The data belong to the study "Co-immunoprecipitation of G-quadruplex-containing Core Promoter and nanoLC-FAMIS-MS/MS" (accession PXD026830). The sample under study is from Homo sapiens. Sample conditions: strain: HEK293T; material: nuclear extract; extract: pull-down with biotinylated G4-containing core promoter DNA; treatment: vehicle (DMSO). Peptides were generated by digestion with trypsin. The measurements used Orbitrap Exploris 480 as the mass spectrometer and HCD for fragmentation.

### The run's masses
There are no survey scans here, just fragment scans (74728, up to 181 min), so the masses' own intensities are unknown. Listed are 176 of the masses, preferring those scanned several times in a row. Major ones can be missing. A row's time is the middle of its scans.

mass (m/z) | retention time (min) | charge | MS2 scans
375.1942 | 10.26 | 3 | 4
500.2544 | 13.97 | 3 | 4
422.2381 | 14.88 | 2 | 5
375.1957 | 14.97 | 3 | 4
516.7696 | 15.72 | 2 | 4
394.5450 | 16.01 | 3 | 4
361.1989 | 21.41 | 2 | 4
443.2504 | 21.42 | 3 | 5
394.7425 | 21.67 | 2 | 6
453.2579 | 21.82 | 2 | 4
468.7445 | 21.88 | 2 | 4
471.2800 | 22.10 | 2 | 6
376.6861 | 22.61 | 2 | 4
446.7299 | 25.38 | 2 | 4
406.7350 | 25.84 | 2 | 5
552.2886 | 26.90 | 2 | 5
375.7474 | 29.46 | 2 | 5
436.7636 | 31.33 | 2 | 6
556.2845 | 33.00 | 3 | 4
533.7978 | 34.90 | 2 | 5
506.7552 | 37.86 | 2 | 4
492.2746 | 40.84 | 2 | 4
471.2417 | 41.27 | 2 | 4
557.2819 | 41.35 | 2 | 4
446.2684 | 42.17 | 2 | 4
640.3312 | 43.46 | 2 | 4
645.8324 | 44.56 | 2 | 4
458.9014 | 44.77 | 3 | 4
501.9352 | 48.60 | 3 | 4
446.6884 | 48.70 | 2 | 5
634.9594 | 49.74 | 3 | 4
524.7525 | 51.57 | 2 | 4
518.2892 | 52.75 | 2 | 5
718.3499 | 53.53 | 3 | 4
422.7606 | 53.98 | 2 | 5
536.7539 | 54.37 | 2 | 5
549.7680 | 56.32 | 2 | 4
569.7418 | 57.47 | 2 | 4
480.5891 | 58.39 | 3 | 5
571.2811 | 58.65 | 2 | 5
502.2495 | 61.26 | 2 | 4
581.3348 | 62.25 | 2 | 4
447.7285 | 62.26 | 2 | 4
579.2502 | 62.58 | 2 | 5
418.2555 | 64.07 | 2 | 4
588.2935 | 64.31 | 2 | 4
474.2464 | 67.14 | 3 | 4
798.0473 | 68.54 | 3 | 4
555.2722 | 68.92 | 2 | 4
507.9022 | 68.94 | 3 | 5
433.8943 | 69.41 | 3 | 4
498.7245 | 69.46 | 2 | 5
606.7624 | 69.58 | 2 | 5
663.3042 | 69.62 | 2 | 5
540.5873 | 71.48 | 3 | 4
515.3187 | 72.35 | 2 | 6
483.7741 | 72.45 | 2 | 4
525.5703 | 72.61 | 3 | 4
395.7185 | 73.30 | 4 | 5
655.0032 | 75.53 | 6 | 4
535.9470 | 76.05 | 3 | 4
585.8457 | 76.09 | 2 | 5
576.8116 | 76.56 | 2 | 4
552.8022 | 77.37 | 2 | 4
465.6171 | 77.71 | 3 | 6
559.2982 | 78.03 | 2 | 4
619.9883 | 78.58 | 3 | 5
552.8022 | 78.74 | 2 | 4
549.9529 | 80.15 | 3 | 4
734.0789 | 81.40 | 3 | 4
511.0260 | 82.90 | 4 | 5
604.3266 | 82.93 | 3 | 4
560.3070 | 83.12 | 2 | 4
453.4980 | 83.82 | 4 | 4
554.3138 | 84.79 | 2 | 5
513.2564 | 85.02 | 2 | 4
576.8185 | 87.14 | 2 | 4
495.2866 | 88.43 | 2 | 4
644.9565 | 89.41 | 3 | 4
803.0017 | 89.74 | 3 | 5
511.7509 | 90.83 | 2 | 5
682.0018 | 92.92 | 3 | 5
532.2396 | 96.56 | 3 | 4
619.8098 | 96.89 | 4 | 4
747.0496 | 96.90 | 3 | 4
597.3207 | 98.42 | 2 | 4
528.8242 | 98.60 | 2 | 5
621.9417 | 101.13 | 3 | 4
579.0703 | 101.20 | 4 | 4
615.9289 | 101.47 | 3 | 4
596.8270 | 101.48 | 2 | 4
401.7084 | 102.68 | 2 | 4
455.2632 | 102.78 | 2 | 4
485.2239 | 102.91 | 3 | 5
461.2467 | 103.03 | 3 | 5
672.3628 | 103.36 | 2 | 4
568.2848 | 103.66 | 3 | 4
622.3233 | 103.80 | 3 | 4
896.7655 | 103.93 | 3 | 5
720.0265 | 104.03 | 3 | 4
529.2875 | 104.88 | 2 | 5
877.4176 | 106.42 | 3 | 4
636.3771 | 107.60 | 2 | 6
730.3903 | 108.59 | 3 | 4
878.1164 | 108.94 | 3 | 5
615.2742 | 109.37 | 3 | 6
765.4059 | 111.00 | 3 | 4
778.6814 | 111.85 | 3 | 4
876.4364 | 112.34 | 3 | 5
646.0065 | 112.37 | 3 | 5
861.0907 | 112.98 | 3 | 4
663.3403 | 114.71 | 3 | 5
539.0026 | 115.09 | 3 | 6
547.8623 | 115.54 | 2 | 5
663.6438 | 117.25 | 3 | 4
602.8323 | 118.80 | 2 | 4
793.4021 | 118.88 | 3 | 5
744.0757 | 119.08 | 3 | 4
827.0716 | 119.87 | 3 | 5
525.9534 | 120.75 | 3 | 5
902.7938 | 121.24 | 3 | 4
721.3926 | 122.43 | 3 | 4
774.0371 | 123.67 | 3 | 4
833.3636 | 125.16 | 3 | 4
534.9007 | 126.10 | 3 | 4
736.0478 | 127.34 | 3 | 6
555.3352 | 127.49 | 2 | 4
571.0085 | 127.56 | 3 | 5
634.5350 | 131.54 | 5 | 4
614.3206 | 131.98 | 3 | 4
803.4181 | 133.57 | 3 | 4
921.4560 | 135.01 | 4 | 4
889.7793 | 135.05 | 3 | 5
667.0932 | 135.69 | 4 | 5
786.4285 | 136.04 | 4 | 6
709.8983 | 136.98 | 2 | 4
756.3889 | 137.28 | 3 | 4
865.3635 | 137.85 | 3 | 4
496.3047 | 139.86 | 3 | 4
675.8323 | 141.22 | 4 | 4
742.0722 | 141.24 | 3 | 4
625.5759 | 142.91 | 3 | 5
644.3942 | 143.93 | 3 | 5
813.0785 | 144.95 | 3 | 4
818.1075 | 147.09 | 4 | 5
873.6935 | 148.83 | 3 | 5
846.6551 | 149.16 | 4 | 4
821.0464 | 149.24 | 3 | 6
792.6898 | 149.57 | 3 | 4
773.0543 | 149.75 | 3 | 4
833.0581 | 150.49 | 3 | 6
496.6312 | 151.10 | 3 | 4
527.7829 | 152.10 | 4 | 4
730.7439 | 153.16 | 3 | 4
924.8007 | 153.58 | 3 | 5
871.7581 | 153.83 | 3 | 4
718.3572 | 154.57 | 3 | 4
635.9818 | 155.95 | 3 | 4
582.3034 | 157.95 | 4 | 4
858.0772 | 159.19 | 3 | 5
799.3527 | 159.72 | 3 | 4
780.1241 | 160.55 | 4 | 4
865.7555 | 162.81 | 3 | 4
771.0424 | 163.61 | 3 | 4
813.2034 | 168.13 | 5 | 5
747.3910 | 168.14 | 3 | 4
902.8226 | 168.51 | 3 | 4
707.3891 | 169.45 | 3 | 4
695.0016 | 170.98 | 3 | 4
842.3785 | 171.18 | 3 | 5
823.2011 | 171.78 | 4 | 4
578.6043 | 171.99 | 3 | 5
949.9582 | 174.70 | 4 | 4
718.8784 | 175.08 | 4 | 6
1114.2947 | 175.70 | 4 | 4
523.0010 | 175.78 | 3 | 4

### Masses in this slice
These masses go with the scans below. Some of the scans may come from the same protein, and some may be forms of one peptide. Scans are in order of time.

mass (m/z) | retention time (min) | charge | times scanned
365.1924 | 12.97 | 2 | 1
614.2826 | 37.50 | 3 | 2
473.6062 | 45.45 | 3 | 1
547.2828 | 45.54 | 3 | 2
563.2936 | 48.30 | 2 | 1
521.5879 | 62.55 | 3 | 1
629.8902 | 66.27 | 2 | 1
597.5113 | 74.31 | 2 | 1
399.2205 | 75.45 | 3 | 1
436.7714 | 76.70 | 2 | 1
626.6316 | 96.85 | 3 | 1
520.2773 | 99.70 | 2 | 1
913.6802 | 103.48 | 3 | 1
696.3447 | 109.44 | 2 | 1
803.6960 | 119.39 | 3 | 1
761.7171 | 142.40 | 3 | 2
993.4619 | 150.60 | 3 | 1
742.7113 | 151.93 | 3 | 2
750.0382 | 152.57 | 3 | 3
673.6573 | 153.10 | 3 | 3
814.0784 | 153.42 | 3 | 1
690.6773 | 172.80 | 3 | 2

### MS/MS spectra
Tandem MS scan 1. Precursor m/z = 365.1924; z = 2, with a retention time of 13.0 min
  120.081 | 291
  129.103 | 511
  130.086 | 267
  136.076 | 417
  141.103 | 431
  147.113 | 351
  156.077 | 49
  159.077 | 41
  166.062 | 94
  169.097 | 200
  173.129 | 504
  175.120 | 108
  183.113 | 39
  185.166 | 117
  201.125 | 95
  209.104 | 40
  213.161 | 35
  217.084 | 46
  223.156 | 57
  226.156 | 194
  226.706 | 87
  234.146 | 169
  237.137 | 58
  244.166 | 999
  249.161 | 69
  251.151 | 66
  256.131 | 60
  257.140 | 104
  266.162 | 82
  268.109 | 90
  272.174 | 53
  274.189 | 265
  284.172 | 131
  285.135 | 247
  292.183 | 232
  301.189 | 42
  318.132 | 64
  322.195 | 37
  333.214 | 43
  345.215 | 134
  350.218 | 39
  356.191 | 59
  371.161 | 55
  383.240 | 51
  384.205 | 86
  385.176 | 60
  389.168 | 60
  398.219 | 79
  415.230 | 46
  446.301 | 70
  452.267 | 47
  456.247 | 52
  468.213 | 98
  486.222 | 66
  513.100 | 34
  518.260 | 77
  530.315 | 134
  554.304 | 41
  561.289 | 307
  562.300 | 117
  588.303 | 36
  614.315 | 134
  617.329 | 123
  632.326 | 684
Rank 1: PASETPK [very strong]
Matched peaks: 244.17: y2, 632.33: y6, 129.10: y1-H2O, 141.10: a2, 147.11: y1, 561.29: y5, 130.09: y1-NH3, 169.10: b2, 226.16: y2-H2O, 614.32: y6-H2O, 345.22: y3, 468.21: b5-H2O, 486.22: b5, 318.13: SET internal, 385.18: b4, 389.17: ASET internal, 256.13: b3, 356.19: precursor-H2O^2+, 456.25: y4-H2O, 217.08: SE internal, 159.08: AS internal

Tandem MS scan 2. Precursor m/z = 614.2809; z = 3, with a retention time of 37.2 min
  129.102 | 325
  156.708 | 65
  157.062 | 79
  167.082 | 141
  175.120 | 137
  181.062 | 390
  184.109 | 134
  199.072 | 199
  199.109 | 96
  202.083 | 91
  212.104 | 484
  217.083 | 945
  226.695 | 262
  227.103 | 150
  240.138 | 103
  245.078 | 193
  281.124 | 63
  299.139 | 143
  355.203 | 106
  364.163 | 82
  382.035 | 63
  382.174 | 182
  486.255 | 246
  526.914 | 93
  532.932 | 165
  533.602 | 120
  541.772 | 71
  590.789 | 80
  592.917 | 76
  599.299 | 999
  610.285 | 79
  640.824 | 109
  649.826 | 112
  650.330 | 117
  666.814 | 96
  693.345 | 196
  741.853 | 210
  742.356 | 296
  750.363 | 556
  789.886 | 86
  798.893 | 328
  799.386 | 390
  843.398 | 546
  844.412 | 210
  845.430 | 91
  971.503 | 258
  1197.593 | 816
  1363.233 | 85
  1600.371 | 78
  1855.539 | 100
Rank 1: DEPNSTPEKTEQFYR [very strong]
Matched peaks: 599.30: y9^2+, 217.08: a2, 1197.59: y9, 750.36: y12^2+, 843.40: y6, 212.10: PN internal, 798.89: y13^2+, 742.36: y5, 971.50: y7, 486.26: y7^2+, 741.85: y12-NH3^2+, 693.35: y11^2+, 245.08: b2, 532.93: y13^3+, 227.10: EP internal, 299.14: PNS internal, 175.12: y1, 184.11: PN-CO internal, 650.33: y10^2+ isotope, 649.83: y10^2+, 640.82: y10-H2O^2+, 199.11: TP internal, 202.08: NS internal, 789.89: y13-H2O^2+, 590.79: y9-NH3^2+, 541.77: y8-H2O^2+, 281.12: PNS-H2O internal

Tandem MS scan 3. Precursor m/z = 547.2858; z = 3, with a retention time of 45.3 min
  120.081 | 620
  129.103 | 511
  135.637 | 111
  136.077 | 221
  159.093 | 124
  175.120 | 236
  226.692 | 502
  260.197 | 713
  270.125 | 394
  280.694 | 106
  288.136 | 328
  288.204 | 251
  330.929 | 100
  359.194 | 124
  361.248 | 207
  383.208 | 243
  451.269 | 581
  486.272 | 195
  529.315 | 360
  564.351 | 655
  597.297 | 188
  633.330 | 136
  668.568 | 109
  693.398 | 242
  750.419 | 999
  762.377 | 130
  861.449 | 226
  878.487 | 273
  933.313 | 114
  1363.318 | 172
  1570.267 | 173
Rank 1: KKNDFEQGELYLR [very strong]
Matched peaks: 750.42: y6, 564.35: y4, 120.08: imm F, 451.27: y3, 129.10: b2^2+, 878.49: y7, 288.20: y2, 693.40: y5, 175.12: y1, 861.45: y7-NH3, 136.08: imm Y, 486.27: b4, 633.33: b5, 762.38: b6

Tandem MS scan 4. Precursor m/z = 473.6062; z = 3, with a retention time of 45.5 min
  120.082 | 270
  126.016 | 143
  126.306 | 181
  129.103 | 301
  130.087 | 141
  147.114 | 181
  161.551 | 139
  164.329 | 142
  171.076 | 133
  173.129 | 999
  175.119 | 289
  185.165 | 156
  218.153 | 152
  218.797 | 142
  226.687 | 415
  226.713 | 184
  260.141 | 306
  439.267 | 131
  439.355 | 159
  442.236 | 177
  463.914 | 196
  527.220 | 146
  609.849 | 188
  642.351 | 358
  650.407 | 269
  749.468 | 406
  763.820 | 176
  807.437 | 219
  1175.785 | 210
Rank 1: not identified

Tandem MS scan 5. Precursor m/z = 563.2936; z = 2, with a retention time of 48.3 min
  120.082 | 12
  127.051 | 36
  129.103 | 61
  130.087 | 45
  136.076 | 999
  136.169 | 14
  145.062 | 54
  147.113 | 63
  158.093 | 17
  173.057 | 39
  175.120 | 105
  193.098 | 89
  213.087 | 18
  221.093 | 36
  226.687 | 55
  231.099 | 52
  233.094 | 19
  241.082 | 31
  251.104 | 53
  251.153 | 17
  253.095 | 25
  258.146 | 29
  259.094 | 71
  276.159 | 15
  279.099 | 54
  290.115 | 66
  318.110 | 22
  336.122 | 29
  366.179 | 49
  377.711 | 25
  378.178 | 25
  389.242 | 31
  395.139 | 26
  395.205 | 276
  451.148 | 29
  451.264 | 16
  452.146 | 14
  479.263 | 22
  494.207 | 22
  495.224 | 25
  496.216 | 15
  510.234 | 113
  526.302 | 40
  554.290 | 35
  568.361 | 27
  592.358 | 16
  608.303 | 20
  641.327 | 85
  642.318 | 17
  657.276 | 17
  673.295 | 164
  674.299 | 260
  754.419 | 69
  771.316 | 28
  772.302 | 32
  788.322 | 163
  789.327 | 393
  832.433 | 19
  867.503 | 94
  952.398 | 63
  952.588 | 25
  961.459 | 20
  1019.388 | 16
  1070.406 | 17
Rank 1: EELLDHLEK [very strong]
Matched peaks: 867.50: y7, 641.33: y5, 259.09: b2, 754.42: y6, 147.11: y1, 129.10: y1-H2O, 231.10: a2, 130.09: y1-NH3, 526.30: y4, 554.29: precursor-H2O^2+, 389.24: y3, 241.08: b2-H2O, 258.15: y2-H2O, 377.71: y6^2+, 961.46: b8-H2O, 832.43: b7-H2O, 276.16: y2
Likely also present: DGYDYDGYR [z=2] - 173.06: b2, 175.12: y1, 336.12: b3, 395.21: y3, 451.15: b4, 510.23: y4, 673.30: y5, 788.32: y6

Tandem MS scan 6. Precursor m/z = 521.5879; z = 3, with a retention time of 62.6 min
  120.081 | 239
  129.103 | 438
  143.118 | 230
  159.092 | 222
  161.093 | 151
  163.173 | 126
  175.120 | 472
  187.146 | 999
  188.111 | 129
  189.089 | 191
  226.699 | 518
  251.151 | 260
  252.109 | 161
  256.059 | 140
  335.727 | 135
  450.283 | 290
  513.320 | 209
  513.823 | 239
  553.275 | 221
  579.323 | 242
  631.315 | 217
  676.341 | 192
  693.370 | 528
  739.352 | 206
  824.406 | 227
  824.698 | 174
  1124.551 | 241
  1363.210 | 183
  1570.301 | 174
Rank 1: STLHNWMNEFKR [very strong]
Matched peaks: 693.37: y5, 175.12: y1, 450.28: y3, 251.15: LH internal, 579.32: y4, 1124.55: y8, 120.08: imm F, 824.41: y6, 159.09: imm W, 553.28: b5, 739.35: b6, 676.34: y5-NH3, 189.09: b2, 252.11: HN internal, 161.09: a2

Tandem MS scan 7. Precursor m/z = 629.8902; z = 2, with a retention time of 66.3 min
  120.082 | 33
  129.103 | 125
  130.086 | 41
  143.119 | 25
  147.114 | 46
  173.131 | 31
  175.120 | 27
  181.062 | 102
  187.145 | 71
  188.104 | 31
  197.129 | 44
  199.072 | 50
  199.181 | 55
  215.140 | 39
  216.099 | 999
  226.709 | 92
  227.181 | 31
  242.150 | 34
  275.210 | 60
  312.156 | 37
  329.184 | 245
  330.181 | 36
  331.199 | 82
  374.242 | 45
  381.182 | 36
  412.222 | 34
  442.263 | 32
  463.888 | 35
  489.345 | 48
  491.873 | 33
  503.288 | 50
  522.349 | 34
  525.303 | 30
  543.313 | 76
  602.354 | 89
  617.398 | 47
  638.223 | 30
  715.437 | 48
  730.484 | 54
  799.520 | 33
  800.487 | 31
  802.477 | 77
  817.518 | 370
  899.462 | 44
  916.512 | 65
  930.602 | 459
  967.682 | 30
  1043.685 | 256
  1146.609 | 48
Rank 1: SQIISLQTLKK [very strong]
Matched peaks: 216.10: b2, 930.60: y8, 817.52: y7, 1043.69: y9, 329.18: b3, 129.10: y1-H2O, 187.15: TL-CO internal, 275.21: y2, 730.48: y6, 199.07: b2-NH3, 489.35: y4, 617.40: y5, 147.11: y1, 197.13: TL-H2O internal, 130.09: y1-NH3, 215.14: TL internal, 312.16: b3-NH3, 242.15: QI internal, 522.35: y9^2+, 442.26: b4, 800.49: y7-NH3, 188.10: a2

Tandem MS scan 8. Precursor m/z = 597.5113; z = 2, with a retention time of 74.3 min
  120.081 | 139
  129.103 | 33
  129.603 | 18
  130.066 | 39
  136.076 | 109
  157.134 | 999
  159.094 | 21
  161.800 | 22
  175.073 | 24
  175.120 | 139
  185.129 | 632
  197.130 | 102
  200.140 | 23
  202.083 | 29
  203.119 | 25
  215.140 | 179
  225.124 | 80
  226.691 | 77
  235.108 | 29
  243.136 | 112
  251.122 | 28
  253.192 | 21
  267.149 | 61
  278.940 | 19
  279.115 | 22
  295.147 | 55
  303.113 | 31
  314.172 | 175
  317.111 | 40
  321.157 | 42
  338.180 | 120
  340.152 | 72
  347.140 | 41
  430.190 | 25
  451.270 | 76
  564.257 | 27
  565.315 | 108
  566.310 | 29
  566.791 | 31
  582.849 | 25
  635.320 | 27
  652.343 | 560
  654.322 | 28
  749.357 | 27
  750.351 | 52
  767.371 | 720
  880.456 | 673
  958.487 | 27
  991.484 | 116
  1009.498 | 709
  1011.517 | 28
Rank 1: no confident match
Some peaks fit a peptide that may have been co-isolated: ALELDSNLYR [z=2] - 175.12: y1, 185.13: b2, 314.17: b3, 338.18: y2, 451.27: y3, 652.34: y5, 767.37: y6, 880.46: y7, 1009.50: y8

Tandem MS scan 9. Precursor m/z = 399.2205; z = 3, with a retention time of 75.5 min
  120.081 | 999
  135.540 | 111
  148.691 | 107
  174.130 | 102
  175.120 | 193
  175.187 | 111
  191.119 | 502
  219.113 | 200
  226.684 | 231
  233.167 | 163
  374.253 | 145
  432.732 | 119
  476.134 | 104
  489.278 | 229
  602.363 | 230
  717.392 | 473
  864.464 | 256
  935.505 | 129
Rank 1: IFAFDLDAKR [very strong]
Matched peaks: 120.08: imm F, 191.12: FA-CO internal, 717.39: y6, 864.46: y7, 602.36: y5, 489.28: y4, 219.11: FA internal, 175.12: y1, 233.17: a2, 374.25: y3, 935.51: y8, 432.73: y7^2+

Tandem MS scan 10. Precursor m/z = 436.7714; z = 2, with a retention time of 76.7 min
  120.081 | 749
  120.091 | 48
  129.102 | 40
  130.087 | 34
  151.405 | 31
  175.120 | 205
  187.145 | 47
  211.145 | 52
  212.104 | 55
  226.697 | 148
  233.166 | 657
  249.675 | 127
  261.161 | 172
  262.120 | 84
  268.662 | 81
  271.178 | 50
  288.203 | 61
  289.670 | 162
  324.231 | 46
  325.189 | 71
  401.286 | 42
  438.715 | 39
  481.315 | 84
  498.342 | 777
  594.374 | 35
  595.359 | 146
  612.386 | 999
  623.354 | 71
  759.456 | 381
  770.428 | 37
Rank 1: LFNPLIR [very strong]
Matched peaks: 612.39: y5, 498.34: y4, 120.08: imm F, 233.17: a2, 759.46: y6, 175.12: y1, 261.16: b2, 595.36: y5-NH3, 249.68: y4^2+, 262.12: FN internal, 481.32: y4-NH3, 325.19: NPL internal, 288.20: y2, 212.10: NP internal, 211.15: PL internal, 271.18: y2-NH3, 324.23: PLI internal, 401.29: y3

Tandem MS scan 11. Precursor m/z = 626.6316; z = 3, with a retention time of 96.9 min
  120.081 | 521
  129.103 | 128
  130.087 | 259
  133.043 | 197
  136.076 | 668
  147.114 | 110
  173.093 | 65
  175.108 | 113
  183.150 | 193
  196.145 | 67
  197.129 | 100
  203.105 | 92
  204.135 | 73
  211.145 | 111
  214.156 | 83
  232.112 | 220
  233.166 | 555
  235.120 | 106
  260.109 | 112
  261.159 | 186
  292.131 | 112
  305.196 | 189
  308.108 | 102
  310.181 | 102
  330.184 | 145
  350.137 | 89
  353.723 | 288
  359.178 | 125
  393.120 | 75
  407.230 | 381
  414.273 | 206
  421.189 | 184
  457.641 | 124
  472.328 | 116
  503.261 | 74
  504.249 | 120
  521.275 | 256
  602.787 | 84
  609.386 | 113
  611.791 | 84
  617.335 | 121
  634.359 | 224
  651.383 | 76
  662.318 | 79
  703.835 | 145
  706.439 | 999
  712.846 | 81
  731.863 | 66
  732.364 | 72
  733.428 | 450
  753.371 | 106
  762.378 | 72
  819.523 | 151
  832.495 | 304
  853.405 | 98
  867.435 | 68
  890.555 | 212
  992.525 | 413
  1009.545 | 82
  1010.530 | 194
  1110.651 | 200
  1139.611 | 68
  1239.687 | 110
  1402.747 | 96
Rank 1: ATNESEDEIPQLVPIGK and a calcium ion in place of two protons (+37.947 Da), position not fixed by the fragments [weak]
Matched peaks: 130.09: y1-NH3, 414.27: y4, 129.10: y1-H2O, 147.11: y1, 853.41: y15^2+, 204.14: y2, 732.36: y13^2+ isotope, 731.86: y13^2+, 173.09: b2

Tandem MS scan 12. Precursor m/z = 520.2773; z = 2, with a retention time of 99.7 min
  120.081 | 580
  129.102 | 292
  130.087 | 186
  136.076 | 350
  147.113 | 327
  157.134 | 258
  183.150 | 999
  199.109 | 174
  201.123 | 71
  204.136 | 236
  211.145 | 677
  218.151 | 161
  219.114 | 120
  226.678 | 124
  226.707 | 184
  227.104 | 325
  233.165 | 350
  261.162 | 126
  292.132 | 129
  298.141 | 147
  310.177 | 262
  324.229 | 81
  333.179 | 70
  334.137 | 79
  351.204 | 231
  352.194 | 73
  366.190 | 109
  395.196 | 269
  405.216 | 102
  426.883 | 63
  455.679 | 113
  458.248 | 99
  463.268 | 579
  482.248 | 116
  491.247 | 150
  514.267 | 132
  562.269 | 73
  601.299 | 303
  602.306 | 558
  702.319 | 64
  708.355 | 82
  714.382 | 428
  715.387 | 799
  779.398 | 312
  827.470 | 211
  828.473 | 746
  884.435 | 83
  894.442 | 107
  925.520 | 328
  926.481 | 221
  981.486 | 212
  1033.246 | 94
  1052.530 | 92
Relative to scan 9, the neutral mass is about 156.10 Da lighter. Shifted by that mass: that scan's y3 to 218.15 (y2 here), y4 to 333.18 (y3 here), y7 to 708.36 (y6 here), y8 to 779.40 (y7 here).
Rank 1: IFAFDLDAK [very strong]
Matched peaks: 120.08: imm F, 233.17: a2, 147.11: y1, 779.40: y7, 129.10: y1-H2O, 130.09: y1-NH3, 218.15: y2, 261.16: b2, 708.36: y6, 201.12: y2-NH3, 333.18: y3
Likely also present: LPLISGFYK [z=2] - 211.15: b2, 310.18: y2, 324.23: b3, 514.27: y4, 601.30: y5, 714.38: y6, 827.47: y7

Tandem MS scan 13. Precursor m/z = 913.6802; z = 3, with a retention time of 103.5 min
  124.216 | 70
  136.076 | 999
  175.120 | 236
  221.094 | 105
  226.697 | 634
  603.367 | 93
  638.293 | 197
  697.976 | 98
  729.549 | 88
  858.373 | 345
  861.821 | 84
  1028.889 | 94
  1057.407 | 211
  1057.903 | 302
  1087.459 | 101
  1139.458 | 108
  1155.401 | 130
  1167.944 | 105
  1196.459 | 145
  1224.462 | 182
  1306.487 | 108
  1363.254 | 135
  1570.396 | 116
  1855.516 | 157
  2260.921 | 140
Rank 1: GAYGGGYGGYDDYNGYNDGYGFGSDR + a sodium ion in place of a proton (+21.982 Da) (site open) [weak]
Matched peaks: 136.08: imm Y, 858.37: y8, 1057.90: y19^2+ isotope, 175.12: y1, 1057.41: y19^2+, 638.29: y6, 1224.46: y23^2+, 1155.40: b12, 221.09: YG internal, 1087.46: y10, 1028.89: y18^2+

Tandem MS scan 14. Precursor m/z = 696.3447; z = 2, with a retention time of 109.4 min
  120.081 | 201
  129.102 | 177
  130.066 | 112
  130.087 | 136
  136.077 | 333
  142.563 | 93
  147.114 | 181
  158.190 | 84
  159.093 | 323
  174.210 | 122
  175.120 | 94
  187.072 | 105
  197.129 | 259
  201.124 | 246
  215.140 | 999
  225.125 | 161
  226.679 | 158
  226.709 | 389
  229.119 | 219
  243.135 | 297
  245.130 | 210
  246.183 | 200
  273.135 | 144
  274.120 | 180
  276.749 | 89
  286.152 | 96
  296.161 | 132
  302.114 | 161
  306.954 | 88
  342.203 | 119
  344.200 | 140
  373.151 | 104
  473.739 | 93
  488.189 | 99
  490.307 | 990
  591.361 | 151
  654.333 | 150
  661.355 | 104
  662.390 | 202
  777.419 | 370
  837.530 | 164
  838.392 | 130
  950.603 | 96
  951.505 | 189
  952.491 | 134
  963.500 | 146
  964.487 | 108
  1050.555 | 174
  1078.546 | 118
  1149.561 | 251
Rank 1: ELADWDATPFVK [very strong]
Matched peaks: 215.14: a2, 490.31: y4, 777.42: y7, 159.09: imm W, 243.14: b2, 1149.56: y10, 245.13: PF internal, 662.39: y6, 120.08: imm F, 246.18: y2, 147.11: y1, 274.12: DW-CO internal, 129.10: y1-H2O, 225.13: b2-H2O, 302.11: DW internal, 963.50: y8, 344.20: PFV internal, 130.09: y1-NH3, 296.16: b3-H2O, 187.07: AD internal, 373.15: ADW internal, 473.74: y8-NH3^2+

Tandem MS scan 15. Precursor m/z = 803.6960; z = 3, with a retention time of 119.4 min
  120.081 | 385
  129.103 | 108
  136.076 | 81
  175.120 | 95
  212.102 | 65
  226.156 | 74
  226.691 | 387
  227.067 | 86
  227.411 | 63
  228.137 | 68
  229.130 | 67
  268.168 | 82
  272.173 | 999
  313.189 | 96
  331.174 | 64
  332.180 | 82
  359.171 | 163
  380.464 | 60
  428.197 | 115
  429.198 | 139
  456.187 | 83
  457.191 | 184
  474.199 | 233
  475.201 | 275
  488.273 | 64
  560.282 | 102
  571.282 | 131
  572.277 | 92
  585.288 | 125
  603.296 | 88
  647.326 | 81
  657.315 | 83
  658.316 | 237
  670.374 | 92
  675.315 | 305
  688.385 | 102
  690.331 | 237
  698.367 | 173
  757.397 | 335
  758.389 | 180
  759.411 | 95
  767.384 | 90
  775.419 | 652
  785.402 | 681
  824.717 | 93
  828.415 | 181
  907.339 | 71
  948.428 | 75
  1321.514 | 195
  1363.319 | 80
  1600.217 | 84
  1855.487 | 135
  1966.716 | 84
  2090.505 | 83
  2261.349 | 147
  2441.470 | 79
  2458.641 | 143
Rank 1: AGVSC[Carbamidomethyl]C[Carbamidomethyl]ELAEEDFLAVSPSDPR [strong]
Matched peaks: 272.17: y2, 120.08: imm F, 757.40: y7, 475.20: b5, 658.32: y6, 1321.51: b12, 457.19: b5-H2O, 828.42: y8, 571.28: y5, 175.12: y1, 228.14: b3

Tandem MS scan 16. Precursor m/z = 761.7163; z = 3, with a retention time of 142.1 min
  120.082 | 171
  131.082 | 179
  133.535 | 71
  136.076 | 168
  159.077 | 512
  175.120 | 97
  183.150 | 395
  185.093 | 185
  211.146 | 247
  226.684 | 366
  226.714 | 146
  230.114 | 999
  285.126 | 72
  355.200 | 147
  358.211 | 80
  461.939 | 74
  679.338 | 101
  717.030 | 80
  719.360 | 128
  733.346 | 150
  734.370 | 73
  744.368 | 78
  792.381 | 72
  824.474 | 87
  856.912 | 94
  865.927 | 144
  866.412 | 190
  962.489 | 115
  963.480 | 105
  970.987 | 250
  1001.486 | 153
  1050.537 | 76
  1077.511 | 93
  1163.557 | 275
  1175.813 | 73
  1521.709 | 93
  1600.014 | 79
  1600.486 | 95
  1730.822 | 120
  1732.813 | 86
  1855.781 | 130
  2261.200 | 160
Rank 1: SAALPIFSSFVSNWDEATK[Carbamidomethyl]R [very weak] or SAALPIFSSFVSNWD[Carbamidomethyl]EATKR [very weak] or SAALPIFSSFVSNWDE[Carbamidomethyl]ATKR [very weak]
The peaks do not settle the modification site.
Matched peaks (first sequence): 230.11: b3, 159.08: b2, 183.15: LP-CO internal, 1163.56: y9, 970.99: y16^2+, 211.15: LP internal, 131.08: a2, 120.08: imm F, 865.93: y14^2+, 1730.82: y14, 175.12: y1, 856.91: y14-H2O^2+, 358.21: ATK[Carbamidomethyl] internal, 792.38: y13^2+

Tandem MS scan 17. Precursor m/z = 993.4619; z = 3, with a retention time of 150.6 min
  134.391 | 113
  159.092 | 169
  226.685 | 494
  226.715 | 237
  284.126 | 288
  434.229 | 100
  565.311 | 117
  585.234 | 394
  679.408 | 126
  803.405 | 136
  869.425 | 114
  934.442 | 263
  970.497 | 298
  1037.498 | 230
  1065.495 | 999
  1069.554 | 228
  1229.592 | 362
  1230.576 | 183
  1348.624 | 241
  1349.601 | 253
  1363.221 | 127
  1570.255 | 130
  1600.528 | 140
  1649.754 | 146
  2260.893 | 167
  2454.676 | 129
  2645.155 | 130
Rank 1: AAFIRDEMMPGEWDVC[Carbamidomethyl]VTSYEMVIK as its M+1 isotope [strong]
Matched peaks: 1065.50: b9, 585.23: PGEWD internal, 1229.59: y10, 970.50: y8, 284.13: PGE internal, 934.44: b8, 1348.62: b12, 1037.50: a9, 1069.55: y9, 159.09: imm W, 803.41: b7

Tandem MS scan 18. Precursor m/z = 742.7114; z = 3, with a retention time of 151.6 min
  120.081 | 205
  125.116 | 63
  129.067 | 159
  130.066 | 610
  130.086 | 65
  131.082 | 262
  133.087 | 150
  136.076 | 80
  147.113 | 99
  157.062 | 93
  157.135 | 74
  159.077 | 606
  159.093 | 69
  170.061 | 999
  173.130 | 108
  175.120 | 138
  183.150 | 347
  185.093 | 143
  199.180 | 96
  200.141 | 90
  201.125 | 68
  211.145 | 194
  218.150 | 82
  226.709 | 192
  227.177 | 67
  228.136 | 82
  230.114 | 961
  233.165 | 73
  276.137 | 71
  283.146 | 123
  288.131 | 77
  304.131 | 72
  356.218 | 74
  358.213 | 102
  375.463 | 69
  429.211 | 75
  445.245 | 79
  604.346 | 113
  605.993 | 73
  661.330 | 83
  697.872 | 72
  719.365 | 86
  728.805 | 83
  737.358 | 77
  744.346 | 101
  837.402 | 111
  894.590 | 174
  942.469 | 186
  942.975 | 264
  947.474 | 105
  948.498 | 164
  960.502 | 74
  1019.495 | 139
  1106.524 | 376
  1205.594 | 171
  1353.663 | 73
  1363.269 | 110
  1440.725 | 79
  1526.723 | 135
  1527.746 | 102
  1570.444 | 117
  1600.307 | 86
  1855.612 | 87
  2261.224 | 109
Rank 1: SAALPIFSSFVSNWDEATKR [very strong]
Matched peaks: 230.11: b3, 159.08: b2, 1106.52: y9, 942.98: y16^2+ isotope, 131.08: a2, 120.08: imm F, 942.47: y16^2+, 1205.59: y10, 1019.50: y8, 175.12: y1, 1526.72: y13, 604.35: y5, 837.40: y14^2+, 358.21: PIF internal, 719.37: y6, 445.25: PIFS internal, 159.09: imm W

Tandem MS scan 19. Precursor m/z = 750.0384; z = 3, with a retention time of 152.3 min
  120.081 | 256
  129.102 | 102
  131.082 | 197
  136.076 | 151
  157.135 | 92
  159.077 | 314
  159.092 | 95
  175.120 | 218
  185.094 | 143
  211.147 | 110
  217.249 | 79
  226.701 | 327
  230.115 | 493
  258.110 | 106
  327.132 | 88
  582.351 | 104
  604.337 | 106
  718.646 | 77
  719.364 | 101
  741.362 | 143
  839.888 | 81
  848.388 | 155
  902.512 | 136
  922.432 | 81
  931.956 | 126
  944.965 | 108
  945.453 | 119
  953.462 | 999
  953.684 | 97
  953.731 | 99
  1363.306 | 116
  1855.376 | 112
Rank 1: SAALPIFSSFVSNWDEATKR with a sodium ion in place of a proton (+21.982 Da); the site is not settled [weak]
Matched peaks: 953.46: y16^2+, 230.12: b3, 159.08: b2, 120.08: imm F, 175.12: y1, 131.08: a2, 848.39: y14^2+, 741.36: y6, 211.15: LP internal, 604.34: y5, 159.09: imm W, 839.89: y14-NH3^2+

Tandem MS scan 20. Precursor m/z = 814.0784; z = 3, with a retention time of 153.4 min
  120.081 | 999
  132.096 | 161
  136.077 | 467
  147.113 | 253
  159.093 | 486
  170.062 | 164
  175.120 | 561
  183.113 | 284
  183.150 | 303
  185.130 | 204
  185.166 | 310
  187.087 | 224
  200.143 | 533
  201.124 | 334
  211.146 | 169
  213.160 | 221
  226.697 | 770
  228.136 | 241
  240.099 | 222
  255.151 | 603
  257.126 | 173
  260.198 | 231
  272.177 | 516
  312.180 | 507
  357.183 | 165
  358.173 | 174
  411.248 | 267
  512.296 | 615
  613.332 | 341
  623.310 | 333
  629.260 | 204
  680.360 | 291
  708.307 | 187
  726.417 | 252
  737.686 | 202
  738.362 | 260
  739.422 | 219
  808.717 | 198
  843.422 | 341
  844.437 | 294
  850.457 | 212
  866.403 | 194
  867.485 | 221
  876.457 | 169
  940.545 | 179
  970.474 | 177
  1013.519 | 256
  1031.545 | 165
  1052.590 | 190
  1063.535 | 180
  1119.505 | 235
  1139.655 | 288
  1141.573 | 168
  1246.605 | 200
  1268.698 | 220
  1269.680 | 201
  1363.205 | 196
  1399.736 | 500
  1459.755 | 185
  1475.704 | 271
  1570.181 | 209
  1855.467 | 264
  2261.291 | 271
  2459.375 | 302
Rank 1: WLDEQQQIMESLNVLHSELK [strong]
Matched peaks: 272.18: a2, 1399.74: y12, 159.09: imm W, 613.33: y5, 1139.66: y10, 1013.52: y17^2+, 147.11: y1, 726.42: y6, 260.20: y2, 1268.70: y11, 876.46: y15-NH3^2+

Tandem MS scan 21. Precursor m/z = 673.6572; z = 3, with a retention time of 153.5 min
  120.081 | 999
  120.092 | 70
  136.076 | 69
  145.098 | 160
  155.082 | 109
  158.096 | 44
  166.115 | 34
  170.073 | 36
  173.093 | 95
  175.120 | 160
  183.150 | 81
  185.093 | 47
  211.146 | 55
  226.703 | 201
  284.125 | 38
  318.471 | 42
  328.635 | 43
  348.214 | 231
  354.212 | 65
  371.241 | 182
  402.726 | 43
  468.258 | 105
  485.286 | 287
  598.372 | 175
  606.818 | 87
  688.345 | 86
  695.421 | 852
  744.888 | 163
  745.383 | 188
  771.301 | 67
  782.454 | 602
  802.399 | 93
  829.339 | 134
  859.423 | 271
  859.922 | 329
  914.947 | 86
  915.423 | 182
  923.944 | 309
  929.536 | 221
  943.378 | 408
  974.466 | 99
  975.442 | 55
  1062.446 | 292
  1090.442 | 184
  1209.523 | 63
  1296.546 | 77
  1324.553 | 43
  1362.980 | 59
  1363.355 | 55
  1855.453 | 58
Rank 1: no peptide assigned

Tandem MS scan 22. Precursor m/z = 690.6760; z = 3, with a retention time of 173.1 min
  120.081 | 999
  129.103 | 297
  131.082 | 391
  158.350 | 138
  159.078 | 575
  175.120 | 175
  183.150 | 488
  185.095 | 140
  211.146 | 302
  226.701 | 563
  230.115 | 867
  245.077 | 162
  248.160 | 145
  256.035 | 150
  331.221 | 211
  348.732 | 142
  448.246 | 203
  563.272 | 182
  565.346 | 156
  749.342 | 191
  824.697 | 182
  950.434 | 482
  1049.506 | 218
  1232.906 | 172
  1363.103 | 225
Against scan 18, this peptide measures about 156.11 Da lighter. Shared peaks include that scan's b2 and b3. Moved by the same mass: that scan's y5 to 448.25 (y4 here), y6 to 563.27 (y5 here), y9 to 950.43 (y8 here), y10 to 1049.51 (y9 here).
Rank 1: SAALPIFSSFVSNWDEATK [strong]
Matched peaks: 120.08: imm F, 230.12: b3, 159.08: b2, 183.15: LP-CO internal, 950.43: y8, 131.08: a2, 211.15: LP internal, 129.10: y1-H2O, 1049.51: y9, 448.25: y4, 749.34: y6, 563.27: y5, 245.08: DE internal, 248.16: y2

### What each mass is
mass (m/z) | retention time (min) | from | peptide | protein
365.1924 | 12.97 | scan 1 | PASETPK | RSL1D1
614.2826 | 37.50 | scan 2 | DEPNSTPEKTEQFYR | RSL1D1
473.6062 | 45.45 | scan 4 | not assigned | -
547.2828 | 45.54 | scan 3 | KKNDFEQGELYLR | LACTB
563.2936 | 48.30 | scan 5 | EELLDHLEK | TMOD1
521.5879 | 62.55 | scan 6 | STLHNWMNEFKR | SMARCA1
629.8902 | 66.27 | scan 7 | SQIISLQTLKK | RSL1D1
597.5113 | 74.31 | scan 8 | not assigned | -
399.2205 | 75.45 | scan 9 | IFAFDLDAKR | NSUN5
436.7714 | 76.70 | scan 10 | LFNPLIR | PAXBP1
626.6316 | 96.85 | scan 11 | ATNESEDEIPQLVPIGK and a calcium ion in place of two protons (+37.947 Da), position not fixed by the fragments (only a guess) | RSL1D1, if the peptide is right
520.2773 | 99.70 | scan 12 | IFAFDLDAK | NSUN5
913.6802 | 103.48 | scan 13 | GAYGGGYGGYDDYNGYNDGYGFGSDR with a sodium ion in place of a proton (+21.982 Da) (unlocalised) (only a guess) | HNRNPH1, if the peptide is right
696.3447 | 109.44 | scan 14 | ELADWDATPFVK | KIAA1586
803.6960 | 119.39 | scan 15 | AGVSC[Carbamidomethyl]C[Carbamidomethyl]ELAEEDFLAVSPSDPR | NSUN5
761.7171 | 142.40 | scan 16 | SAALPIFSSFVSNWDEATK[Carbamidomethyl]R (only a guess) | RSL1D1, if the peptide is right
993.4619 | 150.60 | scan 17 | AAFIRDEMMPGEWDVC[Carbamidomethyl]VTSYEMVIK as its M+1 isotope | SMARCA1
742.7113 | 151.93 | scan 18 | SAALPIFSSFVSNWDEATKR | RSL1D1
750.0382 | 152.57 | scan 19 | SAALPIFSSFVSNWDEATKR, carrying a sodium ion in place of a proton (+21.982 Da) at an undetermined site (only a guess) | RSL1D1, if the peptide is right
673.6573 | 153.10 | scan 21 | not assigned | -
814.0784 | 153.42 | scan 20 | WLDEQQQIMESLNVLHSELK | CENPK
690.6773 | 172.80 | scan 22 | SAALPIFSSFVSNWDEATK | RSL1D1

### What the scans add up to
- Scans 1, 2, 7, 18 and 22: 5 peptides of Ribosomal L1 domain-containing protein 1 (RSL1D1, O76021). These scans cover residues 101-115, 127-137, 258-277 and 411-417 of its 490 residues. Scans 11, 16 and 19 may belong here too.
- Scans 6 and 17: 2 peptides of SWI/SNF-related matrix-associated actin-dependent regulator of chromatin subfamily A member 1 (SMARCA1, P28370). These scans cover residues 242-253 and 271-295 of its 1042 residues.
- Scans 9, 12 and 15: 3 peptides of 28S rRNA (cytosine-C(5))-methyltransferase (NSUN5, Q96P11). These scans cover residues 254-263 and 274-295 of its 429 residues.